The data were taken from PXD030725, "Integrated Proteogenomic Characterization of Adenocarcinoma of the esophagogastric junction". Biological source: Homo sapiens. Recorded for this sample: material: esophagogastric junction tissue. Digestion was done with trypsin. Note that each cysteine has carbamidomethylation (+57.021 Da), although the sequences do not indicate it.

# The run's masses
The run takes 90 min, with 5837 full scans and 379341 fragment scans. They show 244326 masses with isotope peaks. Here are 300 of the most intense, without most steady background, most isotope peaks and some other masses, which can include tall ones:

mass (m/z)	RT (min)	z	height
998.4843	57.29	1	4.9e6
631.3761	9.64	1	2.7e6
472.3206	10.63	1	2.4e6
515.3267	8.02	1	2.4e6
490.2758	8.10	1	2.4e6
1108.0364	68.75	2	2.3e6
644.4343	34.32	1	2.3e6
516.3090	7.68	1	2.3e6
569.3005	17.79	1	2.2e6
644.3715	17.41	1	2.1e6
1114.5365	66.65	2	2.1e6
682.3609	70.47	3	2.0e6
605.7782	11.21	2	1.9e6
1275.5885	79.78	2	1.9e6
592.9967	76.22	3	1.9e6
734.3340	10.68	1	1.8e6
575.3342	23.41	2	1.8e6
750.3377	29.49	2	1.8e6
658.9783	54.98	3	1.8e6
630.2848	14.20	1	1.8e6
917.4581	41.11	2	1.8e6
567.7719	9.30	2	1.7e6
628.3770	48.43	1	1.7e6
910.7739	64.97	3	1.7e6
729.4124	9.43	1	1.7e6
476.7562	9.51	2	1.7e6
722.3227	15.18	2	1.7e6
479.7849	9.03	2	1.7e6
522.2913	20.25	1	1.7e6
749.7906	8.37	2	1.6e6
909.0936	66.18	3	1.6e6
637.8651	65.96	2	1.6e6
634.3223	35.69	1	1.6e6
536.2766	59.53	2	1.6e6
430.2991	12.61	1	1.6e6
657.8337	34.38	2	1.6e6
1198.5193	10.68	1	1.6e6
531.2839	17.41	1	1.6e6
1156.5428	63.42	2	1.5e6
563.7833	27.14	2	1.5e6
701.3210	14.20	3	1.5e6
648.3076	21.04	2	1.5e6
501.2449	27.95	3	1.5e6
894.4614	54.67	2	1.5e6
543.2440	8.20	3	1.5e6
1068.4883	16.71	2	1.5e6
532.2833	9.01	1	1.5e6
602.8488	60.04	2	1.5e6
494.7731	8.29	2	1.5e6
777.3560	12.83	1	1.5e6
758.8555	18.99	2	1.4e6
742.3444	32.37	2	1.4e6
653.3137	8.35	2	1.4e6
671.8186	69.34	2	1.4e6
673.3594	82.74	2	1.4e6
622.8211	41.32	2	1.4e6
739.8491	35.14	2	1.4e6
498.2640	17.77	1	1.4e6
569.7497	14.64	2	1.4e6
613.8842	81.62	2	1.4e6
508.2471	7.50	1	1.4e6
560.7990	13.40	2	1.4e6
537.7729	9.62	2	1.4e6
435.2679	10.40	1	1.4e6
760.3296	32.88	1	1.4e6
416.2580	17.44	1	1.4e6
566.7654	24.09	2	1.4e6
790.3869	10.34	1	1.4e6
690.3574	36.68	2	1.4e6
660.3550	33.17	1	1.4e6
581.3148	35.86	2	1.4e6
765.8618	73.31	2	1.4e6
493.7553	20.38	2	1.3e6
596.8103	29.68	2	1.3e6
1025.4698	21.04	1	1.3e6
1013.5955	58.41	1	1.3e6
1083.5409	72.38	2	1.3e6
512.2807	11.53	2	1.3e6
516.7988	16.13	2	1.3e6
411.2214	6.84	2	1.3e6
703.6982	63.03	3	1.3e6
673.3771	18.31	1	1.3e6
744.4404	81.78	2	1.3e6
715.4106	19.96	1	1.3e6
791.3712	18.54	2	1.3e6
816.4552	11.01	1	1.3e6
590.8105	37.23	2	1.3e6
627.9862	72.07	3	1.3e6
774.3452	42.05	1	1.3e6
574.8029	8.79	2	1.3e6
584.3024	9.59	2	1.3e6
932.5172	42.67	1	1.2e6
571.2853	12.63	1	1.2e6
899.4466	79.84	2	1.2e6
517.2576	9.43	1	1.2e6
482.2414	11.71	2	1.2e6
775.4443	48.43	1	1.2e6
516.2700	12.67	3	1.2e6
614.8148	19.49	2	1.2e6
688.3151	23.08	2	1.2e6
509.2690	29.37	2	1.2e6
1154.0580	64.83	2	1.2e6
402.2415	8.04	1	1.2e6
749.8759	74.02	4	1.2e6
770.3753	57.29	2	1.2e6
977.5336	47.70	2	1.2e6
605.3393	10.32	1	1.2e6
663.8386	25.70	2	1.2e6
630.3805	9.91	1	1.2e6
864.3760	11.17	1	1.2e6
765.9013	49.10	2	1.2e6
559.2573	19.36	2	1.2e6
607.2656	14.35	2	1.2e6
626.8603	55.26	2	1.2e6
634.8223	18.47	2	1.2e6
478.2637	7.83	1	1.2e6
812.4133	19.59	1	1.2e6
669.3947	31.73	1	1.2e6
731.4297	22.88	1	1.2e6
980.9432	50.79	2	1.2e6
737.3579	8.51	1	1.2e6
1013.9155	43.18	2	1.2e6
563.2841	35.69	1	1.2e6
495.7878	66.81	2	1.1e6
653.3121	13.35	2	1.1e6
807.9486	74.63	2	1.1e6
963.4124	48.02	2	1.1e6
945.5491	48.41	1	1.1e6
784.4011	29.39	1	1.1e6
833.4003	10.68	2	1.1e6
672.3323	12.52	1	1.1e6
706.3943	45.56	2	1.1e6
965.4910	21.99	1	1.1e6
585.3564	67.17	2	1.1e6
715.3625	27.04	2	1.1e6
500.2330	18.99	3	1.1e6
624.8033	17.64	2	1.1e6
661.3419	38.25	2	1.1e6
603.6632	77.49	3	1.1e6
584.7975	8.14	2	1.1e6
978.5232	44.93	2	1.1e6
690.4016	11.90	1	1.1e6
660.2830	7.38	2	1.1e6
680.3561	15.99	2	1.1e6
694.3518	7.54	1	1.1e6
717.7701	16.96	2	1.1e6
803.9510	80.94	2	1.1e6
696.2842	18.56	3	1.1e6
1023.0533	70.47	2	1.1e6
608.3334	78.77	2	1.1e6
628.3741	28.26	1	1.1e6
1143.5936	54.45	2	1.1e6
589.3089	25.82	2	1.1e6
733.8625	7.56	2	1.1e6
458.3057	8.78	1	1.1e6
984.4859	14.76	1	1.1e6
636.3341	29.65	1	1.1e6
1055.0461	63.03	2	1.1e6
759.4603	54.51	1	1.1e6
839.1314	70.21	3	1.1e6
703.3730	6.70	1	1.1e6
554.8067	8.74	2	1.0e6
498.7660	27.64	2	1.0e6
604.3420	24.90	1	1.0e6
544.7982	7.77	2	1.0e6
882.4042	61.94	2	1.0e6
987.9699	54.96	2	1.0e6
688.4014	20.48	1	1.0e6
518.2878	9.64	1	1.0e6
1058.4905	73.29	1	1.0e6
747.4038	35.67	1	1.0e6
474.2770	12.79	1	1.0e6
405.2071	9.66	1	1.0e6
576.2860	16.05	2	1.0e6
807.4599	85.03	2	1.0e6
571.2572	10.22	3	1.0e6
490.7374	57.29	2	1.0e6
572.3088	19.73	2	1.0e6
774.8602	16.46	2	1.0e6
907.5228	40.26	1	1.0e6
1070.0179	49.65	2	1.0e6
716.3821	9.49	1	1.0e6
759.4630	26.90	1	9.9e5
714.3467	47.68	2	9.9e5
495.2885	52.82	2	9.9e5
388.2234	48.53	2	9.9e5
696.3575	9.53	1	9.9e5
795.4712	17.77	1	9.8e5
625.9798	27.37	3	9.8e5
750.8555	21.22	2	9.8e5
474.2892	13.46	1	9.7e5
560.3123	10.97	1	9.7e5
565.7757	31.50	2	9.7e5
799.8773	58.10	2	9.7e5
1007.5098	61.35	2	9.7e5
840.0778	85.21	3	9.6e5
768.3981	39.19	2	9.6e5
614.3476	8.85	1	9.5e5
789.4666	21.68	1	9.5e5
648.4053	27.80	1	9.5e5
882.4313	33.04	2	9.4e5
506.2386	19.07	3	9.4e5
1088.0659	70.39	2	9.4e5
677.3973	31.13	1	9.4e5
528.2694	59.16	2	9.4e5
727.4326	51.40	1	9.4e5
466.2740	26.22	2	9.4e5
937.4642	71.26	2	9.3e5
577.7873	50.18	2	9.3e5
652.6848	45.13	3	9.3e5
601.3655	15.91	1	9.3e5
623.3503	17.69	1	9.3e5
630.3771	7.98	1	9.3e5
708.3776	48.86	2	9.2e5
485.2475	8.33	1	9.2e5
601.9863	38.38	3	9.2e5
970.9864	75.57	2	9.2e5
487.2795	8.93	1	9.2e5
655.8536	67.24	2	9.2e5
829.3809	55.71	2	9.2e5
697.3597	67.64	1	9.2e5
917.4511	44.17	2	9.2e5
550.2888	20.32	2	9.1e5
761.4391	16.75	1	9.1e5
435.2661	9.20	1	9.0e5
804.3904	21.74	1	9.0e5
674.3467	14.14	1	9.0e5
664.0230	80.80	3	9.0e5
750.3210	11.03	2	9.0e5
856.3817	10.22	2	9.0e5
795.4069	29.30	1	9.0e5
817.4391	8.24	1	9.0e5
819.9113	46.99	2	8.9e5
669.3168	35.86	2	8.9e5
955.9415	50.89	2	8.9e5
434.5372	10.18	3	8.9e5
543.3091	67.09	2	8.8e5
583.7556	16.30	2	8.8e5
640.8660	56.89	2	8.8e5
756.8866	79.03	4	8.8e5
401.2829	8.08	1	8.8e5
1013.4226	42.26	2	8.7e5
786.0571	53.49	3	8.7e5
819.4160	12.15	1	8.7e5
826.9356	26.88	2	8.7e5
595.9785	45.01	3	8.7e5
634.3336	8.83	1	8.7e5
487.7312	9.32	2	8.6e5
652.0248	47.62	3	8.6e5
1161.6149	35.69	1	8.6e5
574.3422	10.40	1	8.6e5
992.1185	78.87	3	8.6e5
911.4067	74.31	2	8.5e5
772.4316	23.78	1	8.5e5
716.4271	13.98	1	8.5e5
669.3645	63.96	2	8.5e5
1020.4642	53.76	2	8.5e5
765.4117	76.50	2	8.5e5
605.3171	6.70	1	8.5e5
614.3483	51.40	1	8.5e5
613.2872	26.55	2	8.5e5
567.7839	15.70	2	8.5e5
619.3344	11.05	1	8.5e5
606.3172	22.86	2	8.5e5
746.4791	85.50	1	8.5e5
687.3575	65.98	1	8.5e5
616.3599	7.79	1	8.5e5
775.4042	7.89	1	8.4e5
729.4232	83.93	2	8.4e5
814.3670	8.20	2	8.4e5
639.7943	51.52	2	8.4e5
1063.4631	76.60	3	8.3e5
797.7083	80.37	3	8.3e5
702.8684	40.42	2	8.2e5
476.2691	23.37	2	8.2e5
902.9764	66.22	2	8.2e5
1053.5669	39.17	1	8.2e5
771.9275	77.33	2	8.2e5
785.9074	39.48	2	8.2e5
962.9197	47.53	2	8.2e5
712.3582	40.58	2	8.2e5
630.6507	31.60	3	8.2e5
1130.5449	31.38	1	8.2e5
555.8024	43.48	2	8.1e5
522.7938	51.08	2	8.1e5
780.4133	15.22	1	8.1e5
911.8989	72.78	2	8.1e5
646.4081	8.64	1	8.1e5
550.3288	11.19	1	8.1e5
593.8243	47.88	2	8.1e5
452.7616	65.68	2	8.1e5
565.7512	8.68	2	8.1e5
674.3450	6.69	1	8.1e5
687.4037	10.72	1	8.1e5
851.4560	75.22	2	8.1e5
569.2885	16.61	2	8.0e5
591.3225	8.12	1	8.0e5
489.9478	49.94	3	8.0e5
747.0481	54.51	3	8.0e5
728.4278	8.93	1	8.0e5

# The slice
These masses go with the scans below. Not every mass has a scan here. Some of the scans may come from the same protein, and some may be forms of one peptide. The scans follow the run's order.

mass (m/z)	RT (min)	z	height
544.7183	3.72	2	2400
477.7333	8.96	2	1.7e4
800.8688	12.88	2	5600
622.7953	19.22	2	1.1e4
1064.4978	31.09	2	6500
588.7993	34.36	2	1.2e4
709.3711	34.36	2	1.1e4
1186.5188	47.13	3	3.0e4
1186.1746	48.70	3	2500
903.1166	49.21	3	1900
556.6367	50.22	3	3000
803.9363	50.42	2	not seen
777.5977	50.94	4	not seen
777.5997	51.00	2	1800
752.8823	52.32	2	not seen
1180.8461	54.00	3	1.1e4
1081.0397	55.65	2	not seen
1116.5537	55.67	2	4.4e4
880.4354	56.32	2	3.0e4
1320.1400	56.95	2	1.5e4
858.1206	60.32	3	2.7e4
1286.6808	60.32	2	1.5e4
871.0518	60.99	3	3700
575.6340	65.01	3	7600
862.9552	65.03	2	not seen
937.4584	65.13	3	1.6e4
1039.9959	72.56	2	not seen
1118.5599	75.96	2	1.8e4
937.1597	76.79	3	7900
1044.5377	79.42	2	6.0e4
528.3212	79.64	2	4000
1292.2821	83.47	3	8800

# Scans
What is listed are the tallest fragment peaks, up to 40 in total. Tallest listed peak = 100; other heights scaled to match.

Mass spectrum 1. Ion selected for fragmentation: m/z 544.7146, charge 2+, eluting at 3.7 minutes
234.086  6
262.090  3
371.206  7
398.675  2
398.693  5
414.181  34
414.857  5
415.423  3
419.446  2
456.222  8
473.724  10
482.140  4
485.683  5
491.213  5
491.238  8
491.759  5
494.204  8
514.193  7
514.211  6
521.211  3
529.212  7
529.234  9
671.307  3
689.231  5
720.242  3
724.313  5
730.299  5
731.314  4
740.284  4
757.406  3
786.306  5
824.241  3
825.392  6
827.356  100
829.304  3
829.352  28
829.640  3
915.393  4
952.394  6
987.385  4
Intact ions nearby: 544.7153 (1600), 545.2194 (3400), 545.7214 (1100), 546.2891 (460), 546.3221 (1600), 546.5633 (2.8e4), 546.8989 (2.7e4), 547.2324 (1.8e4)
Ranking:
* TCPSNCHGR | 0.99
Peaks accounted for: y4 529.234; y6 730.299; y7 827.356; y7 2+ 414.181; y8 987.385; y8 2+ 494.204; b2 262.090; b6 720.242; y8-NH3 2+ 485.683

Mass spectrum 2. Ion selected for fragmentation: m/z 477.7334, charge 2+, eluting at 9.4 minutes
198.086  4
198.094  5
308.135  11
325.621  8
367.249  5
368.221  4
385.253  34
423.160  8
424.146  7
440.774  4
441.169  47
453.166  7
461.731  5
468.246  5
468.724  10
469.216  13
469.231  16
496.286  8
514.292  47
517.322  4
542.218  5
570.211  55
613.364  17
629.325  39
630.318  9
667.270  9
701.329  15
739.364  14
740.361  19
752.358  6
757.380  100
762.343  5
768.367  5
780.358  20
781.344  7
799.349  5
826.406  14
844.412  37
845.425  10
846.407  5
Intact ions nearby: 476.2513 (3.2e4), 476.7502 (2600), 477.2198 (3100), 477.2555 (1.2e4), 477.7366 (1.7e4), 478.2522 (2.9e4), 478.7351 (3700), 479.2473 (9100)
Ranking:
* QS[-18.0106]QDEPLR | 0.80
* something unlisted | 0.20
Peaks accounted for: y3 385.253; y4 514.292; y5 629.325; y6 757.380; y7 826.406; b2 198.086; b4 441.169; b5 570.211; b6 667.270; b7 780.358; y3-NH3 368.221; y4-H2O 496.286; y6-H2O 739.364; y6-NH3 740.361; b3-H2O 308.135; b4-H2O 423.160; b4-NH3 424.146; b7-H2O 762.343; a5 542.218; a7 752.358; precursor-H2O 2+ 468.724; precursor-NH3 2+ 469.216

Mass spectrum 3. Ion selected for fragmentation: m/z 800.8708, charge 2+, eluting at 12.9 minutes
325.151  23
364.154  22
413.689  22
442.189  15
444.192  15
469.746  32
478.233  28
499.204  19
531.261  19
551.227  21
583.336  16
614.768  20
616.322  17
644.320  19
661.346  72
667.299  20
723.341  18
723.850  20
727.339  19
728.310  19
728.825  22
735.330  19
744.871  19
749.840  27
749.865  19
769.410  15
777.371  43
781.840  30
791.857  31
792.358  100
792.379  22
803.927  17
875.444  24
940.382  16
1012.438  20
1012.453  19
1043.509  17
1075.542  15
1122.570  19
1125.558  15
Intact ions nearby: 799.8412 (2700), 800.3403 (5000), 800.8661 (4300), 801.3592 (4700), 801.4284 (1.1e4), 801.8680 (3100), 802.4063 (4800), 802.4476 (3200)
Ranking: unassigned

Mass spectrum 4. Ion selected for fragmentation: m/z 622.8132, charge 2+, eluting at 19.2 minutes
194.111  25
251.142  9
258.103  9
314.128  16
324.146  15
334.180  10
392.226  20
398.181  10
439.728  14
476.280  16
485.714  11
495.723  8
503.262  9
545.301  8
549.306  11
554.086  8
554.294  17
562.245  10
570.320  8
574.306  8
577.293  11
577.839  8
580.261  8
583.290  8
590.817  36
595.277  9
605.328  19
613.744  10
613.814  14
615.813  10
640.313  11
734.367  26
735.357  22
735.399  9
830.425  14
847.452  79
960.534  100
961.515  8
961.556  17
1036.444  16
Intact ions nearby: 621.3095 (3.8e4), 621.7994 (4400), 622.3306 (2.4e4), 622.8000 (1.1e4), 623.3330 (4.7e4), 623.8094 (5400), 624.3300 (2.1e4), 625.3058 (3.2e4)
Ranking:
* M[+15.9949]HLLEETTVR | 0.99
Peaks accounted for: y4 476.280; y5 605.328; y6 734.367; y7 847.452; y8 960.534; y9 2+ 549.306; b3 398.181; b5 640.313; y7-NH3 830.425; precursor-CH4SO 2+ 590.817; precursor-H2O 2+ 613.814

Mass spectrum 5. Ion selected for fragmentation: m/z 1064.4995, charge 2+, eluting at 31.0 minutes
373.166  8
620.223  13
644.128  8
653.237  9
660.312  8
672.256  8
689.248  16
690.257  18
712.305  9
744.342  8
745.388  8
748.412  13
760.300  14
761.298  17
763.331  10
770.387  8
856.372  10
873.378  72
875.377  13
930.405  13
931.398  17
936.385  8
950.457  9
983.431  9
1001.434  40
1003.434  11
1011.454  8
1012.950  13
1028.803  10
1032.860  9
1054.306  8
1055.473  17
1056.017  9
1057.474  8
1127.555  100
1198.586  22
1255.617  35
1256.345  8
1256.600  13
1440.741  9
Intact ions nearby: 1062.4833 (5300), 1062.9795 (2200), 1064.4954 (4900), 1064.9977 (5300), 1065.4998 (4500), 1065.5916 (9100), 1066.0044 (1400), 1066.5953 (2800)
Ranking:
* EEETEAAIGAPPTATEGPETK | 0.90
Peaks accounted for: y6 660.312; y11 1127.555; y12 1198.586; y13 1255.617; b7 760.300; b8 873.378; b9 930.405; b10 1001.434; y7-NH3 744.342; b10-H2O 983.431

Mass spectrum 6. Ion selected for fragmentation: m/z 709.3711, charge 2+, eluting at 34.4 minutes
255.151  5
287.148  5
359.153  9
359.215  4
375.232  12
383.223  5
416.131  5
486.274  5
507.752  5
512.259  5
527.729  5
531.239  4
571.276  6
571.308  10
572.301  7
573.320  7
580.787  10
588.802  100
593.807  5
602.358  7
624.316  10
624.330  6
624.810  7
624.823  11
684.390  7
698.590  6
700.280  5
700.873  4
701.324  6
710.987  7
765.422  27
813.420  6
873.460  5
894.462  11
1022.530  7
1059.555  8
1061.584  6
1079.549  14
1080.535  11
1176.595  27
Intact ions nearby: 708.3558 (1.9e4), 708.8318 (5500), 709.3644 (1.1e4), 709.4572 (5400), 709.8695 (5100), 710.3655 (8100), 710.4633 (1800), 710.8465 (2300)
Ranking:
* GLAPGQEYQVTVR | 0.99
Peaks accounted for: y3 375.232; y5 602.358; y6 765.422; y6 2+ 383.223; y7 894.462; y8 1022.530; y9 1079.549; y10 1176.595; y10 2+ 588.802; y11 2+ 624.316; precursor-NH3 2+ 700.873; y11 2+ M+1 624.823

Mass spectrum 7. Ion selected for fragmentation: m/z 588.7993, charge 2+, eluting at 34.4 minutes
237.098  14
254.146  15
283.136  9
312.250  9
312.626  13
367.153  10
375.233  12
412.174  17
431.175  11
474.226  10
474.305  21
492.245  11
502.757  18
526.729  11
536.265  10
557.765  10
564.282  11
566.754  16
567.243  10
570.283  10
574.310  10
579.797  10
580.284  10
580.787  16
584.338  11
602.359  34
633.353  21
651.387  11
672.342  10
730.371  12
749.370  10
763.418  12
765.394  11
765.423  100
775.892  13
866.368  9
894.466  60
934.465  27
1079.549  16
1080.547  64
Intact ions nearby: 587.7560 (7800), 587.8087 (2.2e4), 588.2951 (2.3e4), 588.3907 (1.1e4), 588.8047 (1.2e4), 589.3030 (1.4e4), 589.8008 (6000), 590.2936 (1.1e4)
Compared with scan 6, this peptide measures about 241.14 Da lighter. Recurring here: scan 6's y3, y5, y6, y7 and y9.
Ranking:
* PGQEYQVTVR | 0.99
Peaks accounted for: y3 375.233; y4 474.305; y5 602.359; y6 765.423; y7 894.466; y9 1079.549; b3 283.136; y8-H2O 2+ 502.757; precursor-H2O 2+ 579.797; precursor-NH3 2+ 580.284; YQVT internal 492.245

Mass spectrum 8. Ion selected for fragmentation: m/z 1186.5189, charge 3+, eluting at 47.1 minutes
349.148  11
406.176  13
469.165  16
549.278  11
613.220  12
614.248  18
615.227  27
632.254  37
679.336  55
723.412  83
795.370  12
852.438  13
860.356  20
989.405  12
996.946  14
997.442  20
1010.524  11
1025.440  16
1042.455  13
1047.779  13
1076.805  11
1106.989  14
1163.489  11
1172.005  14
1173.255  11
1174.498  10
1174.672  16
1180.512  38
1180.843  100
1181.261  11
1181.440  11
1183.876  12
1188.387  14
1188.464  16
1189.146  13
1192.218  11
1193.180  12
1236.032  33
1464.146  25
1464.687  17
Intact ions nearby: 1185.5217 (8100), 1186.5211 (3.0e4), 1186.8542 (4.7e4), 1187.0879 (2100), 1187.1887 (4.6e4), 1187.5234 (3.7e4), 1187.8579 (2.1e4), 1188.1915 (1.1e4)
Ranking:
* QGSGSSQPMEVQEGYGFGSGDDPYSSAEPHVSGVK | 0.90
Peaks accounted for: y7 723.412; y10 1010.524; y11 2+ 549.278; y13 2+ 679.336; y20 2+ 996.946; y22 2+ 1106.989; b7 632.254; b9 860.356; b10 989.405; b7-H2O 614.248; b7-NH3 615.227; precursor-H2O 3+ 1180.512; precursor-NH3 3+ 1180.843; GFGS internal 349.148; y20 2+ M+1 997.442

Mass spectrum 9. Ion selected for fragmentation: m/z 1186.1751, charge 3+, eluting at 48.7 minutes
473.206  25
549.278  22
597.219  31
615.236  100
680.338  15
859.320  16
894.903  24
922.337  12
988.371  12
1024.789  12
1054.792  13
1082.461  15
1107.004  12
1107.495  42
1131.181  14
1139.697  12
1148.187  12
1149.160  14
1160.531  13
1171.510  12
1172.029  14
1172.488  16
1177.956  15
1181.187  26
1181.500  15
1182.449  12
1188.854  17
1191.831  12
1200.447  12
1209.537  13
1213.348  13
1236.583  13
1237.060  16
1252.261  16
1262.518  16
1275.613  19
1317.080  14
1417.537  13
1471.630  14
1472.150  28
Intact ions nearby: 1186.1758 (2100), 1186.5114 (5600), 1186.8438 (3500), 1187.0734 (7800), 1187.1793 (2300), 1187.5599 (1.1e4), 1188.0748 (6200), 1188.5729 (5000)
Against scan 8, the neutral mass is about 1.03 Da lighter. Recurring here: that scan's y11 2+ and y22 2+. Shifted by that mass: scan 8's b9 to 859.320, b10 to 988.371.
Ranking:
* [-17.0265]-QGSGSSQPM[+15.9949]EVQEGYGFGSGDDPYSSAEPHVSGVK | 0.60
* something unlisted | 0.40
Peaks accounted for: y11 2+ 549.278; y18 2+ 894.903; y22 2+ 1107.004; y23 2+ 1171.510; y28 2+ 1471.630; y34 3+ 1149.160; b7 615.236; b9 859.320; b10 988.371; b7-H2O 597.219; PM[+15.9949]EV internal 473.206

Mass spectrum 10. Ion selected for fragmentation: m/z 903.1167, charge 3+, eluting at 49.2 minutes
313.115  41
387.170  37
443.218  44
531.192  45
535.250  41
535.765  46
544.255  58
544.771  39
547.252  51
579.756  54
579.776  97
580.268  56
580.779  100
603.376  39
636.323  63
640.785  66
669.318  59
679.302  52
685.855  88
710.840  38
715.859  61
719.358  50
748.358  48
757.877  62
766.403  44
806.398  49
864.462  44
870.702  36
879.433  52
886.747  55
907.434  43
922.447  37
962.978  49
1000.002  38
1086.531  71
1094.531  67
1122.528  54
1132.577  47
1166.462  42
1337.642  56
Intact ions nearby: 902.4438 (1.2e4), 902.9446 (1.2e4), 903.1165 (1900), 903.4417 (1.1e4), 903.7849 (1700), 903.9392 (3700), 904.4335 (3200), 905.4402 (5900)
Ranking:
* HQTLGQTGTYALVGSNQSLTEICTK | 0.90
Peaks accounted for: y7 864.462; y12 1337.642; y12 2+ 669.318; b10 2+ 544.255; b11 2+ 579.776; b12 2+ 636.323; b13 2+ 685.855; b15 2+ 757.877; b18 2+ 922.447; y14-H2O 2+ 766.403; y18-NH3 2+ 962.978; b9-NH3 907.434; b10-H2O 2+ 535.250; b16-NH3 2+ 806.398

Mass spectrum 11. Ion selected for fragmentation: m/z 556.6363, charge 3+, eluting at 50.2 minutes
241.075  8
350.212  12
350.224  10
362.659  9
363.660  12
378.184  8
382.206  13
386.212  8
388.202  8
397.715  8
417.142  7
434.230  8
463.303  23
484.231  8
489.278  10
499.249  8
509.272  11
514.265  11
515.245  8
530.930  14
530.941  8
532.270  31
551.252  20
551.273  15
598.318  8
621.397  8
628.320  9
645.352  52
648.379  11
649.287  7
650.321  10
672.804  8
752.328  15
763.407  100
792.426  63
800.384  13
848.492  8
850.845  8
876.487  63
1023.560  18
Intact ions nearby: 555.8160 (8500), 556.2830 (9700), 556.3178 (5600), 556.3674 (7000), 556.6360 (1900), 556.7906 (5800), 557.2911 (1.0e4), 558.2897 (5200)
Ranking:
* IVHIANDLFLQEQK | 0.99
Peaks accounted for: y4 532.270; y5 645.352; y6 792.426; b3 350.224; b4 463.303; b6 648.379; b7 763.407; b7 2+ 382.206; b8 876.487; b9 1023.560; y4-H2O 514.265; y4-NH3 515.245; y5-NH3 628.320; y6-NH3 2+ 388.202; a8 848.492; LQEQ internal 499.249

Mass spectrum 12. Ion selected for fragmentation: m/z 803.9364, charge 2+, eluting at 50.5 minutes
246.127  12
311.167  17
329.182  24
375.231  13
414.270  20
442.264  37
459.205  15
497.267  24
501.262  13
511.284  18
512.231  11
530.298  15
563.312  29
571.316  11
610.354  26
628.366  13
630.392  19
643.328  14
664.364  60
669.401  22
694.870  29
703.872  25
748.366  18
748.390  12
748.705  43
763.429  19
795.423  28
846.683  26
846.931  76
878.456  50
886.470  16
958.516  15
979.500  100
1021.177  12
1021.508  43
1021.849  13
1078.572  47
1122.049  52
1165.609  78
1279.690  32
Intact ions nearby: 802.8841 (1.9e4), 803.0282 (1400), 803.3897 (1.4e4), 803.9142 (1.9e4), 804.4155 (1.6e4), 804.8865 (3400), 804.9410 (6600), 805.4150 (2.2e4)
Ranking:
* LSQLSVTDVTTSSLR | 0.99
Peaks accounted for: y3 375.231; y5 563.312; y6 664.364; y7 763.429; y8 878.456; y9 979.500; y10 1078.572; y11 1165.609; y13 2+ 703.872; b3 329.182; b4 442.264; b6 628.366; y13-H2O 2+ 694.870; b3-H2O 311.167; b5-H2O 511.284; b6-H2O 610.354; a4 414.270; precursor-NH3 2+ 795.423

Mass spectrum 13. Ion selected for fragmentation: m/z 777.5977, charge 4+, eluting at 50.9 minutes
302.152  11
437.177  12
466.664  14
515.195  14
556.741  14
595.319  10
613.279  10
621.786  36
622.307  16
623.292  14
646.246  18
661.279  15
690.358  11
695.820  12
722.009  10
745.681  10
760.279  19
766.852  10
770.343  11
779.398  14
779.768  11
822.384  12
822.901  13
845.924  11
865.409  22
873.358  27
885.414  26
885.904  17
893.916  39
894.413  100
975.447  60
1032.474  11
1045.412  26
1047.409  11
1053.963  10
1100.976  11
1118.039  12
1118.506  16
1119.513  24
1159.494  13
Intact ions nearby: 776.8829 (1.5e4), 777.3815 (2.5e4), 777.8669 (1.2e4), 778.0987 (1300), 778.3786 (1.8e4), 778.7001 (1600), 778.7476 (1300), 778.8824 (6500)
Ranking:
* NCHYANLN[+0.9840]GLYGSTVDHQGVSWYHWK | 0.85
* something unlisted | 0.15
Peaks accounted for: y14 2+ 865.409; y15 2+ 893.916; y16 2+ 975.447; y19 3+ 745.681; b5 646.246; b6 760.279; b7 873.358; b9 1045.412; b11 2+ 661.279; y15-NH3 2+ 885.414; SWY internal 437.177

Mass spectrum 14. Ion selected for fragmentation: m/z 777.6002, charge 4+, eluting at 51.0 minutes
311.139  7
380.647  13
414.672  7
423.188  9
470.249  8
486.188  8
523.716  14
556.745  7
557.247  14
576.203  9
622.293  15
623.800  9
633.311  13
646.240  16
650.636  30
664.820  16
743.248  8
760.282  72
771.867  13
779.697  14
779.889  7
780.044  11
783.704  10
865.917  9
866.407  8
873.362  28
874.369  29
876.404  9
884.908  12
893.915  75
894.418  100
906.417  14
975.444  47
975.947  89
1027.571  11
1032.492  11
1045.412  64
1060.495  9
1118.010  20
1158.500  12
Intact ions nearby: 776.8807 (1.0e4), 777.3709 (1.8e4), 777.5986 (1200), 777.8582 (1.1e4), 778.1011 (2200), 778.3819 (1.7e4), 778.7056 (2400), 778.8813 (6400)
Same precursor as scan 13 and at about the same time. Recurring here: scan 13's b5, b6, b7, b9, y15 2+ and y16 2+.
Ranking:
* NCHYANLN[+0.9840]GLYGSTVDHQGVSWYHWK | 0.75
* NCHYANLNGLYGSTVDHQ[+0.9840]GVSWYHWK | 0.10
These differ only in where the modification sits.
Peaks accounted for (best match): y3 470.249; y4 633.311; y6 906.417; y15 2+ 893.915; y16 2+ 975.444; y16 3+ 650.636; y18 2+ 1060.495; y19 2+ 1118.010; b5 646.240; b6 760.282; b6 2+ 380.647; b7 873.362; b9 1045.412; b10 1158.500; y15-H2O 2+ 884.908; b6-NH3 743.248; b8-NH3 2+ 486.188; b7 M+1 874.369; y15 2+ M+1 894.418; y16 2+ M+1 975.947

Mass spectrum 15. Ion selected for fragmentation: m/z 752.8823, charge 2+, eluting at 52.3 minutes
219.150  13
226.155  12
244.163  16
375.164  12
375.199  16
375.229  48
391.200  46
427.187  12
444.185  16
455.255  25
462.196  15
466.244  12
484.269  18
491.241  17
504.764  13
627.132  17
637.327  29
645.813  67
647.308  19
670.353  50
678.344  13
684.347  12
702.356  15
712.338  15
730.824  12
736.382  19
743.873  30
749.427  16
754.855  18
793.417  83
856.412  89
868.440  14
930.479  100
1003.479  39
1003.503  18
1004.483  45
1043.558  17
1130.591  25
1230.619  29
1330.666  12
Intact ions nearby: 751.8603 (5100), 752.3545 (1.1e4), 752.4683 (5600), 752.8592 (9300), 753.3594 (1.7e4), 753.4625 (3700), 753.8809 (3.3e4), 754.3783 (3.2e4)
Ranking:
* TLCSLHGVFDLSR | 0.99
Peaks accounted for: y3 375.229; y5 637.327; y6 736.382; y7 793.417; y8 930.479; y9 1043.558; y10 1130.591; y11 2+ 645.813; y12 2+ 702.356; b3 375.164; b4 462.196; b6 712.338; b8 868.440; b12 1330.666; b4-H2O 444.185; a6 684.347; precursor-H2O 2+ 743.873

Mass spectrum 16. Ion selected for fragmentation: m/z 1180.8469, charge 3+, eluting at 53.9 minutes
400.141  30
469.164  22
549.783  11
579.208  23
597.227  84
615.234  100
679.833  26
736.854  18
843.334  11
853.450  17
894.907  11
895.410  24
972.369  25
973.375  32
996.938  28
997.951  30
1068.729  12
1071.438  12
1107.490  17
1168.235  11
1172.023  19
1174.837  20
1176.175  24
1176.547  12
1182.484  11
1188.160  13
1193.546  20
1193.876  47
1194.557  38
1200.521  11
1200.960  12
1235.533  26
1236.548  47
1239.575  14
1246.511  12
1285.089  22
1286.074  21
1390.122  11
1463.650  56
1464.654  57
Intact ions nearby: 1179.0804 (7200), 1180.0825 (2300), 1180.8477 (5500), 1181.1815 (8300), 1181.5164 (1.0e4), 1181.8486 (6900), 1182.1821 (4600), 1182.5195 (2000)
Compared with scan 8, the neutral mass is about 17.02 Da lighter. Shared peaks include scan 8's y20 2+. Moved by the same mass: scan 8's b7 to 615.234, b9 to 843.334, b10 to 972.369.
Ranking:
* [-17.0265]-QGSGSSQPMEVQEGYGFGSGDDPYSSAEPHVSGVK | 0.60
* something unlisted | 0.40
Peaks accounted for: y14 2+ 736.854; y18 2+ 894.907; y20 2+ 996.938; y24 2+ 1235.533; y25 2+ 1285.089; y28 2+ 1463.650; b5 400.141; b7 615.234; b9 843.334; b10 972.369; b11 1071.438; b6-H2O 469.164; b7-H2O 597.227; b12-NH3 1182.484; precursor-H2O 3+ 1174.837

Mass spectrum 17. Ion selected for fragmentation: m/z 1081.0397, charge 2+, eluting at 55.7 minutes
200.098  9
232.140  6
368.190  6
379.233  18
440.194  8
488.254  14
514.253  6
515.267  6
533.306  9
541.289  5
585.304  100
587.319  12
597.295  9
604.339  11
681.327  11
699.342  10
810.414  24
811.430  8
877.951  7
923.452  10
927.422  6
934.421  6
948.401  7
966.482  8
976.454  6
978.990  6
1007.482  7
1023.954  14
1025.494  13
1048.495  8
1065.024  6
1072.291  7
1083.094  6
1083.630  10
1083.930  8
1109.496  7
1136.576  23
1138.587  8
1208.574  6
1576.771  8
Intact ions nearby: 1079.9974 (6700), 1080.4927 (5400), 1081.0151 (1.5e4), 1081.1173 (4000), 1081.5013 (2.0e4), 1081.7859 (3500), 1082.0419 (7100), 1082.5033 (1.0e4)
Ranking:
* GAAAAATGQPGTAPAGTPGAPPLAGM | 0.60
* something unlisted | 0.40
Peaks accounted for: y5 488.254; y6 585.304; y9 810.414; y13 1136.576; b7 514.253; b9 699.342; b13 1025.494; b20 1576.771; b9-H2O 681.327; b13-H2O 1007.482; APPL internal 379.233; PGAPPL internal 533.306

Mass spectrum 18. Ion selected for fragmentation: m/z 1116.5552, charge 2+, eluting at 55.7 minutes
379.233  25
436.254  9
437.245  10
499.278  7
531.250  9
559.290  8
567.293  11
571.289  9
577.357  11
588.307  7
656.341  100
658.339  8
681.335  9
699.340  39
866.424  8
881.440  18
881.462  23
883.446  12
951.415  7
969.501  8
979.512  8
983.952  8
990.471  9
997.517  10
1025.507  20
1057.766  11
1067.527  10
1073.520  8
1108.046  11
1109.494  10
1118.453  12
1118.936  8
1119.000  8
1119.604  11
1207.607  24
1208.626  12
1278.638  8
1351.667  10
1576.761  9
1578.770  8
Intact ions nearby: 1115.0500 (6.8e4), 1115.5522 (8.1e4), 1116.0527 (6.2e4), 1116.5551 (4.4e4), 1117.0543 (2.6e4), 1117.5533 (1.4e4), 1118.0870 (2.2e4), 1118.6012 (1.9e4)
Ranking:
* GAAAAATGQPGTAPAGTPGAPPLAGMA | 0.90
Peaks accounted for: y6 559.290; y7 656.341; y10 881.462; y14 1207.607; y15 1278.638; b8 571.289; b9 699.340; b13 1025.507; b17 1351.667; b20 1576.761; b9-H2O 681.335; precursor-NH3 2+ 1108.046; APPL internal 379.233; PPLAG internal 436.254; PPLAGM internal 567.293

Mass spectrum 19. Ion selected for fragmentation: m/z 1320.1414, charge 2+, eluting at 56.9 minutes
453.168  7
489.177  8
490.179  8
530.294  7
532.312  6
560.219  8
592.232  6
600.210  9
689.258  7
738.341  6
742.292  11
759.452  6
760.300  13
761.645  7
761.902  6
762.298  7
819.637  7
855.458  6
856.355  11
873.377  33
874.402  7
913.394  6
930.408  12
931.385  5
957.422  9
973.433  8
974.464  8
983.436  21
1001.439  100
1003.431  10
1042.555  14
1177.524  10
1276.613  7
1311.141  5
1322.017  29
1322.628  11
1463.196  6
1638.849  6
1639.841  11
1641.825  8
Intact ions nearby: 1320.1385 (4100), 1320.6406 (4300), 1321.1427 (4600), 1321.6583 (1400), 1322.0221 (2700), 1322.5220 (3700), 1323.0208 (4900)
Against scan 5, the neutral mass is about 511.28 Da heavier. Recurring here: that scan's b7, b8, b9 and b10. Shifted by that mass: that scan's y11 to 1638.849 (y16 here).
Ranking:
* EEETEAAIGAPPTATEGPETKPVLMA | 0.90
Peaks accounted for: y5 530.294; y7 759.452; y10 1042.555; y16 1638.849; y17 2+ 855.458; b4 489.177; b6 689.258; b7 760.300; b8 873.377; b9 930.408; b10 1001.439; b5-H2O 600.210; b7-H2O 742.292; b10-H2O 983.436; b12-H2O 1177.524; precursor-H2O 2+ 1311.141

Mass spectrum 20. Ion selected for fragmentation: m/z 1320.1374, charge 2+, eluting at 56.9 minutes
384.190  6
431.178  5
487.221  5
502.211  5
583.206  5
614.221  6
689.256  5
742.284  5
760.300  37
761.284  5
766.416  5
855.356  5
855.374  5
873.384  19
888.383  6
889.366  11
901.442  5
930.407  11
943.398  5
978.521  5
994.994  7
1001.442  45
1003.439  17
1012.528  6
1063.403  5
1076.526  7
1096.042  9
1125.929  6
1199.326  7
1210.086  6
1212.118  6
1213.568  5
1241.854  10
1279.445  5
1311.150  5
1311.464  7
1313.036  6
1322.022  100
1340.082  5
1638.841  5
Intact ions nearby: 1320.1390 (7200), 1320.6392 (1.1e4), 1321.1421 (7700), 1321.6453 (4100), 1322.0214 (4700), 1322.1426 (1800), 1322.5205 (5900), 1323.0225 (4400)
The same precursor as scan 19 and at about the same time. The peaks in common include scan 19's b6, b7, b8, b9, b10 and y16.
Ranking:
* EEETEAAIGAPPTATEGPETKPVLMA | 0.60
* something unlisted | 0.40
Peaks accounted for: y16 1638.841; b6 689.256; b7 760.300; b8 873.384; b9 930.407; b10 1001.442; b7-H2O 742.284; b8-H2O 855.374; ETEA internal 431.178

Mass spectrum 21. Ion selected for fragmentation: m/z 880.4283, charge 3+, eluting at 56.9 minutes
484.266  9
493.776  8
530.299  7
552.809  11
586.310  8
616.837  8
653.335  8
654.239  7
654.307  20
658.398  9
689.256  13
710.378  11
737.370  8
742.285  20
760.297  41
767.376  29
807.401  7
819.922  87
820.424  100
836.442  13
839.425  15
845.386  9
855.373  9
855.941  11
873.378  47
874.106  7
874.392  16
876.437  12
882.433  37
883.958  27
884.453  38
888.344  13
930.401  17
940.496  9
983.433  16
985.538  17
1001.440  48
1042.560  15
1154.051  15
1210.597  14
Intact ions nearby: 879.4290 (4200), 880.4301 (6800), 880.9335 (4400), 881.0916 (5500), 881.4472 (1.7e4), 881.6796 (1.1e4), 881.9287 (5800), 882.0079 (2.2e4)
The same neutral mass as scan 19, at another charge and at about the same time. Recurring here: that scan's b6, b7, b8, b9, b10, y5 and y10.
Ranking:
* EEETEAAIGAPPTATEGPETKPVLMA | 0.90
Peaks accounted for: y5 530.299; y6 658.398; y9 985.538; y10 1042.560; y11 2+ 586.310; y16 2+ 819.922; y18 2+ 883.958; y19 2+ 940.496; b6 689.256; b7 760.297; b8 873.378; b9 930.401; b10 1001.440; y9-H2O 2+ 484.266; b7-H2O 742.285; b8-H2O 855.373; b10-H2O 983.433; a8 845.386; y16 2+ M+1 820.424; y18 2+ M+1 884.453

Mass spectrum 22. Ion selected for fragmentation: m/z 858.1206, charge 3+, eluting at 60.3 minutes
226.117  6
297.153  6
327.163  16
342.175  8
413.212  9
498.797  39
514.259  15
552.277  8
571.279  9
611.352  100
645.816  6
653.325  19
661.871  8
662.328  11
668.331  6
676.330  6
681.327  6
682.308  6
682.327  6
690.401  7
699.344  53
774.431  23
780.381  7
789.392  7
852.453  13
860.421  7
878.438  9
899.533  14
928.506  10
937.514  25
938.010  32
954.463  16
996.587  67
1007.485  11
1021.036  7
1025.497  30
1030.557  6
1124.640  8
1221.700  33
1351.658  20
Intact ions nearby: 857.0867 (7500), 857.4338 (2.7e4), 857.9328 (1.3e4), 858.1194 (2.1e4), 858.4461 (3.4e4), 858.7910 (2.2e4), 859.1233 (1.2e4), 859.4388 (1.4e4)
Compared with scan 18, this peptide measures about 340.24 Da heavier. Shared peaks include that scan's b8, b9, b13 and b17. Moved by the same mass: that scan's y6 to 899.533 (y9 here), y7 to 996.587 (y10 here), y10 to 1221.700 (y13 here).
Ranking:
* GAAAAATGQPGTAPAGTPGAPPLAGMAIVK | 0.90
Peaks accounted for: y9 899.533; y10 996.587; y10 2+ 498.797; y12 1124.640; y13 1221.700; y13 2+ 611.352; y14 2+ 661.871; y17 2+ 774.431; y21 2+ 937.514; b5 342.175; b6 413.212; b7 514.259; b8 571.279; b9 699.344; b12 954.463; b13 1025.497; b17 1351.658; y21-H2O 2+ 928.506; y23-H2O 2+ 1021.036; b9-H2O 681.327; b9-NH3 682.308; b13-H2O 1007.485; precursor-NH3 3+ 852.453; QP internal 226.117; APAG internal 297.153; PGTA internal 327.163; y21 2+ M+1 938.010

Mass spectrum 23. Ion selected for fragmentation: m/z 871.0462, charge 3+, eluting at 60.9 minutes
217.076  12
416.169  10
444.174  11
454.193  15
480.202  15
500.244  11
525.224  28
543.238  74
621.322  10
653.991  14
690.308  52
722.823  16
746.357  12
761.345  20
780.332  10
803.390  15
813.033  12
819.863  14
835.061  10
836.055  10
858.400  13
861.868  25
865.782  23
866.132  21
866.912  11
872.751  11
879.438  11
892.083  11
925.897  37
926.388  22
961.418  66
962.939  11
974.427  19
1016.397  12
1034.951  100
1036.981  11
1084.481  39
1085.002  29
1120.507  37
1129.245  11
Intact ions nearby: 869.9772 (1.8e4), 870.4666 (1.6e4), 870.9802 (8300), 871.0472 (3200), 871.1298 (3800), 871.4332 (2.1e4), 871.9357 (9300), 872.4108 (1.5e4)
Ranking:
* AGDEAVFAQYDSFHVDSAAEYYR | 0.90
Peaks accounted for: y8 974.427; y12 2+ 722.823; y13 2+ 780.332; y14 2+ 861.868; y15 2+ 925.897; y16 2+ 961.418; y17 2+ 1034.951; y18 2+ 1084.481; b5 444.174; b6 543.238; b7 690.308; b8 761.345; b6-H2O 525.224

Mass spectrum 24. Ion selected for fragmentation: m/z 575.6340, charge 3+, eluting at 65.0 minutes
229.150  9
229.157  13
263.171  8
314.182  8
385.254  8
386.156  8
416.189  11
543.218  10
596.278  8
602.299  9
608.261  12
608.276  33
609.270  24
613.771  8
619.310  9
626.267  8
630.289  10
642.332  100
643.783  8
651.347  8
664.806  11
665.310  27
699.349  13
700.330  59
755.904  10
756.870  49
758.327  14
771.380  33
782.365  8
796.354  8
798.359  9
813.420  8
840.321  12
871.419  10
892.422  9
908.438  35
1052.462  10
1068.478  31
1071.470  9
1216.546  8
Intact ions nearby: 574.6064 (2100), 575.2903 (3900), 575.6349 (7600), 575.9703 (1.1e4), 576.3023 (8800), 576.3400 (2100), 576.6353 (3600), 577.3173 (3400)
Ranking:
* VLLALFCHEPCRPL | 0.99
Peaks accounted for: y2 229.157; y3 385.254; y5 642.332; y6 771.380; y7 908.438; y8 1068.478; y9 2+ 608.276; y10 2+ 664.806; y11 2+ 700.330; y12 2+ 756.870; y13 2+ 813.420

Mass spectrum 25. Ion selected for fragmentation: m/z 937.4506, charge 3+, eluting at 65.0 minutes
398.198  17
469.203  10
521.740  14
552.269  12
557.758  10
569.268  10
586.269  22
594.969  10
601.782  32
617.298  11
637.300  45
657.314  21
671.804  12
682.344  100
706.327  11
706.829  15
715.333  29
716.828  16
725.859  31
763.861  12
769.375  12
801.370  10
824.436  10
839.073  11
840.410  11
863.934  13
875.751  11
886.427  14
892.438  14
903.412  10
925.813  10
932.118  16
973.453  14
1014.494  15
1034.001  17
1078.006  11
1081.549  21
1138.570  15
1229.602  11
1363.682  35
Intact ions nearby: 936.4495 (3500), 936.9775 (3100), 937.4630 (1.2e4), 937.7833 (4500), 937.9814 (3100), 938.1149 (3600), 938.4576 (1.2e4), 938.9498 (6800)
Ranking:
* STAPSAAASASASAAASSPAGGGAEALELLEH | 0.90
Peaks accounted for: y3 398.198; y10 1081.549; y11 1138.570; y14 1363.682; y14 2+ 682.344; y15 2+ 725.859; y16 2+ 769.375; y18 2+ 840.410; y23 2+ 1034.001; b8 657.314; b12 973.453

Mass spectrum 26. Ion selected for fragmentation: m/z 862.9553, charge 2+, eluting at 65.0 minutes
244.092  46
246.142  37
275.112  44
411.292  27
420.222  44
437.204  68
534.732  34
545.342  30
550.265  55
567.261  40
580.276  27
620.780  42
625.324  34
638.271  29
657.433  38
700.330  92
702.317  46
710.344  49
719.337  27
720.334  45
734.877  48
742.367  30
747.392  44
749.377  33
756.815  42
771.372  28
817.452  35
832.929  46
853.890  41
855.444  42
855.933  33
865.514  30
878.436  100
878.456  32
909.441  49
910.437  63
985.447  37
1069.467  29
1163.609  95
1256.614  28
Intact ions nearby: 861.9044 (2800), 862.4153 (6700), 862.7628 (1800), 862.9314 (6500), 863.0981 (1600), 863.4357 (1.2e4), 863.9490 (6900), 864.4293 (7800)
Ranking: no confident match

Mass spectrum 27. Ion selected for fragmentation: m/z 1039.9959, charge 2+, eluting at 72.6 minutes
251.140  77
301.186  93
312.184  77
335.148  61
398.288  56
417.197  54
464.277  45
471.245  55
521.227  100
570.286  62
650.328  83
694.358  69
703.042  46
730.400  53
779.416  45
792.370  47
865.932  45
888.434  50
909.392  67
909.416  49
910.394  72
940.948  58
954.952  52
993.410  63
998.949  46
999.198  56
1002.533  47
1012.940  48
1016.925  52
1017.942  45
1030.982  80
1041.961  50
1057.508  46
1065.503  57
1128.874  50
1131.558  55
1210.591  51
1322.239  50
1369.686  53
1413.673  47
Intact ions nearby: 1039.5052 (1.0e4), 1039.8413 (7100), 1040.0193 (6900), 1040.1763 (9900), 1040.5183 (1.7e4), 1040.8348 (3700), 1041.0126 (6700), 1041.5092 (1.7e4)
Ranking:
* TPLLGTDQCALGPSFWCR | 0.90
Peaks accounted for: y2 335.148; y3 521.227; y7 909.392; y16 2+ 940.948; b10 1057.508; b5-H2O 464.277; b12-NH3 1210.591; precursor-H2O 2+ 1030.982; y7 M+1 910.394

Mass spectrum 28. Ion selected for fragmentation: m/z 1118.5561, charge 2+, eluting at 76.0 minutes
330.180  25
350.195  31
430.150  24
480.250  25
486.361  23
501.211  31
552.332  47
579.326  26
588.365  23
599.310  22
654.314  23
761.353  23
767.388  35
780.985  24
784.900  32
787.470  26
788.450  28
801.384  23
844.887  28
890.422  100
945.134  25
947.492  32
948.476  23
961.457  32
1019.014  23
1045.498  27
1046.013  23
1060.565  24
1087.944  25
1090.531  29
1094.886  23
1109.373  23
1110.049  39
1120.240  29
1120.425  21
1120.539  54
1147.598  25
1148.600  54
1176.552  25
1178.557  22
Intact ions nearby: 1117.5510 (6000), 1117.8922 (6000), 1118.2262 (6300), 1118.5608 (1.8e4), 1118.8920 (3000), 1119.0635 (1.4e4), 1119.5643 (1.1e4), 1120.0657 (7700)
Ranking:
* VTFADDQIAQSLCGEDLIIK | 0.90
Peaks accounted for: y4 486.361; y8 947.492; y9 1060.565; y10 1147.598; b8 890.422; b9 961.457; b11 1176.552; b3-H2O 330.180; precursor-NH3 2+ 1110.049

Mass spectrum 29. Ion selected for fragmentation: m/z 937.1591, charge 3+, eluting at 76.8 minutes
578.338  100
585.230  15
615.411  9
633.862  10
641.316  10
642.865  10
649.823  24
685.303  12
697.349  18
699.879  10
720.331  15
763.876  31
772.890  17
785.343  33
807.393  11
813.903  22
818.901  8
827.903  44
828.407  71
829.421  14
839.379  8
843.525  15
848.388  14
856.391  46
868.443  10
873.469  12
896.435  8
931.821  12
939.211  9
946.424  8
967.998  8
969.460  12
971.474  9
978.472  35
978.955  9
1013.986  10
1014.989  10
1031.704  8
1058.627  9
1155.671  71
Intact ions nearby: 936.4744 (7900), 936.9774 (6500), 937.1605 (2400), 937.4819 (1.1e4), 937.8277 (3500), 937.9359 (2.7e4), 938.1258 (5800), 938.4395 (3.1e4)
Ranking:
* PLHQLATDSTFSLDQPGGTLDLTLIR | 0.90
Peaks accounted for: y5 615.411; y7 843.525; y10 1058.627; y11 1155.671; y11 2+ 578.338; y13 2+ 699.879; y16 2+ 873.469; b12 2+ 649.823; b14 2+ 763.876; b15 2+ 827.903; y12-NH3 2+ 633.862; b13-H2O 2+ 697.349; b15-H2O 2+ 818.901; b17-NH3 2+ 896.435; b15 2+ M+1 828.407

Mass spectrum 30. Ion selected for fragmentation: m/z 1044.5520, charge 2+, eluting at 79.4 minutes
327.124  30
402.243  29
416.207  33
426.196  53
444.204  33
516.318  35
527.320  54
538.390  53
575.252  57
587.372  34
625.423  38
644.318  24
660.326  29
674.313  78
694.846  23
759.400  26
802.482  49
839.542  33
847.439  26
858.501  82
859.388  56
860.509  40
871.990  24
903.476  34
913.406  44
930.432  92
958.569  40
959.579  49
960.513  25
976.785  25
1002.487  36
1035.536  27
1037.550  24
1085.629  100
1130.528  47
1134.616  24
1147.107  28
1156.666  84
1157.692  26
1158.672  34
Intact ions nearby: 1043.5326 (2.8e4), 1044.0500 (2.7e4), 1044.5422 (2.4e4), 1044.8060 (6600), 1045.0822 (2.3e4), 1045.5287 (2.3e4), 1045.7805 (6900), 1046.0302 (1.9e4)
Ranking: no reliable match

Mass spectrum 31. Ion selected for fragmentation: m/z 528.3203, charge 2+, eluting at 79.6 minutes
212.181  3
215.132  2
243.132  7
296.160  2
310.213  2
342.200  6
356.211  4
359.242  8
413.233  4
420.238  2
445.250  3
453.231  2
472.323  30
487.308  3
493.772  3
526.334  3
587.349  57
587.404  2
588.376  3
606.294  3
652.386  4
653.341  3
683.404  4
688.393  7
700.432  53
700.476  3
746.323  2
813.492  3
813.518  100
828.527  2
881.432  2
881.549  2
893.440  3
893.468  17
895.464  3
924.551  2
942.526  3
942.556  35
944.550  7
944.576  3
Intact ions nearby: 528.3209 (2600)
Ranking:
* LELIDLLAR | 0.98
Peaks accounted for: y3 359.242; y4 472.323; y5 587.349; y6 700.432; y7 813.518; y8 942.556; b2 243.132; y6-NH3 683.404; y8-H2O 924.551; LID internal 342.200

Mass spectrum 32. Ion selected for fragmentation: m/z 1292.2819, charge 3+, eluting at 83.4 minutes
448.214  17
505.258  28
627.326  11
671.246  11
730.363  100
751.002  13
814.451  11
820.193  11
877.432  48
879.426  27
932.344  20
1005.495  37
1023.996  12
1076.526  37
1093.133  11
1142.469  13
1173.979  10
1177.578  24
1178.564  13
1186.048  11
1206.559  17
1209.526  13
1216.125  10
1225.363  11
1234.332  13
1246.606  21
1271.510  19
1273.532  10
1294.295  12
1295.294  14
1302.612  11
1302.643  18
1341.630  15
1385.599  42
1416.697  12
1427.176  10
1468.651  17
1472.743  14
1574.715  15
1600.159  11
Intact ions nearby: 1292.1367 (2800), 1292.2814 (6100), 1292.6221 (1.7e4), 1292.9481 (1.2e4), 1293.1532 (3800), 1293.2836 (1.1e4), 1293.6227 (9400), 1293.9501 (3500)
Ranking:
* VTEDENDEPIEIPSEDDGTVLLSTVTAQFPGACGLR | 0.90
Peaks accounted for: y4 505.258; y7 730.363; y8 877.432; y9 1005.495; y10 1076.526; y11 1177.578; y25 2+ 1302.643; b8 932.344; b10 1142.469; b11 1271.510; b6-NH3 671.246; TAQF internal 448.214

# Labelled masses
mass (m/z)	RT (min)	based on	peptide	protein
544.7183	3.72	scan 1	TCPSNCHGR	TNXB
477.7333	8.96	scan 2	QS[-18.0106]QDEPLR (uncertain)	TARDBP, if the peptide is right
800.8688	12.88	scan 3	not assigned	-
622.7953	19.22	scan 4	M[+15.9949]HLLEETTVR	TNXB
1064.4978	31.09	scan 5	EEETEAAIGAPPTATEGPETK	TRIM28
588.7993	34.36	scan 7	PGQEYQVTVR	TNXB
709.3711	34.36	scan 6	GLAPGQEYQVTVR	TNXB
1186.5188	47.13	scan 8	QGSGSSQPMEVQEGYGFGSGDDPYSSAEPHVSGVK	TRIM28
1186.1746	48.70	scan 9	[-17.0265]-QGSGSSQPM[+15.9949]EVQEGYGFGSGDDPYSSAEPHVSGVK (uncertain)	TRIM28, if the peptide is right
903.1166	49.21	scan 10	HQTLGQTGTYALVGSNQSLTEICTK	FRY
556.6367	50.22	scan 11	IVHIANDLFLQEQK	PHKA1
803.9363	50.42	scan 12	LSQLSVTDVTTSSLR	TNXB (or a close relative)
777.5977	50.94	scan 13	NCHYANLN[+0.9840]GLYGSTVDHQGVSWYHWK	TNXB
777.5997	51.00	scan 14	NCHYANLN[+0.9840]GLYGSTVDHQGVSWYHWK (site uncertain)	TNXB
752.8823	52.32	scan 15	TLCSLHGVFDLSR	TNXB
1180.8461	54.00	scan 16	[-17.0265]-QGSGSSQPMEVQEGYGFGSGDDPYSSAEPHVSGVK (uncertain)	TRIM28, if the peptide is right
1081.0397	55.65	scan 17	GAAAAATGQPGTAPAGTPGAPPLAGM (uncertain)	TRIM28, if the peptide is right
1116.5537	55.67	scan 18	GAAAAATGQPGTAPAGTPGAPPLAGMA	TRIM28
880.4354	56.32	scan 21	EEETEAAIGAPPTATEGPETKPVLMA	TRIM28
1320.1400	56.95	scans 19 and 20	EEETEAAIGAPPTATEGPETKPVLMA	TRIM28
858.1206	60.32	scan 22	GAAAAATGQPGTAPAGTPGAPPLAGMAIVK	TRIM28
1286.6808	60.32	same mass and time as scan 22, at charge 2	GAAAAATGQPGTAPAGTPGAPPLAGMAIVK	TRIM28
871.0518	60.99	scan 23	AGDEAVFAQYDSFHVDSAAEYYR	TNXB
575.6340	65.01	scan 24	VLLALFCHEPCRPL	TRIM28
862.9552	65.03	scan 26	not assigned	-
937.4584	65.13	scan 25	STAPSAAASASASAAASSPAGGGAEALELLEH	TRIM28
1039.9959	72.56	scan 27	TPLLGTDQCALGPSFWCR	PSAPL1
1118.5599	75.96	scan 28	VTFADDQIAQSLCGEDLIIK	TARDBP
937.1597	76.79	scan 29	PLHQLATDSTFSLDQPGGTLDLTLIR	TRIM28
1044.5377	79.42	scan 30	not assigned	-
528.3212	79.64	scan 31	LELIDLLAR	FRY
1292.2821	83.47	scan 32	VTEDENDEPIEIPSEDDGTVLLSTVTAQFPGACGLR	TARDBP

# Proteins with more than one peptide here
- Scans 1, 4, 6, 7, 12, 13, 14, 15 and 23: 8 peptides of Tenascin-X (TNXB, P22105). These scans cover residues 141-153, 620-628, 757-766, 809-821, 3658-3672, 4124-4146 and 4194-4219 of its 4244 residues. 1 of the peptides could also come from a close relative.
- Scans 5, 8, 18, 19, 21, 22, 24, 25 and 29: 8 peptides of Transcription intermediary factor 1-beta (TRIM28, Q13263). These scans cover residues 33-64, 435-469, 525-580 and 707-744 of its 835 residues. Scans 9, 16, 17 and 20 may belong here too.
- Scans 10 and 31: 2 peptides of Protein furry homolog (FRY, Q5TBA9). These scans cover residues 623-631 and 2954-2978 of its 3013 residues.
- Scans 28 and 32: 2 peptides of TAR DNA-binding protein 43 (TARDBP, Q13148). These scans cover residues 7-42 and 232-251 of its 414 residues. Scan 2 may belong here too.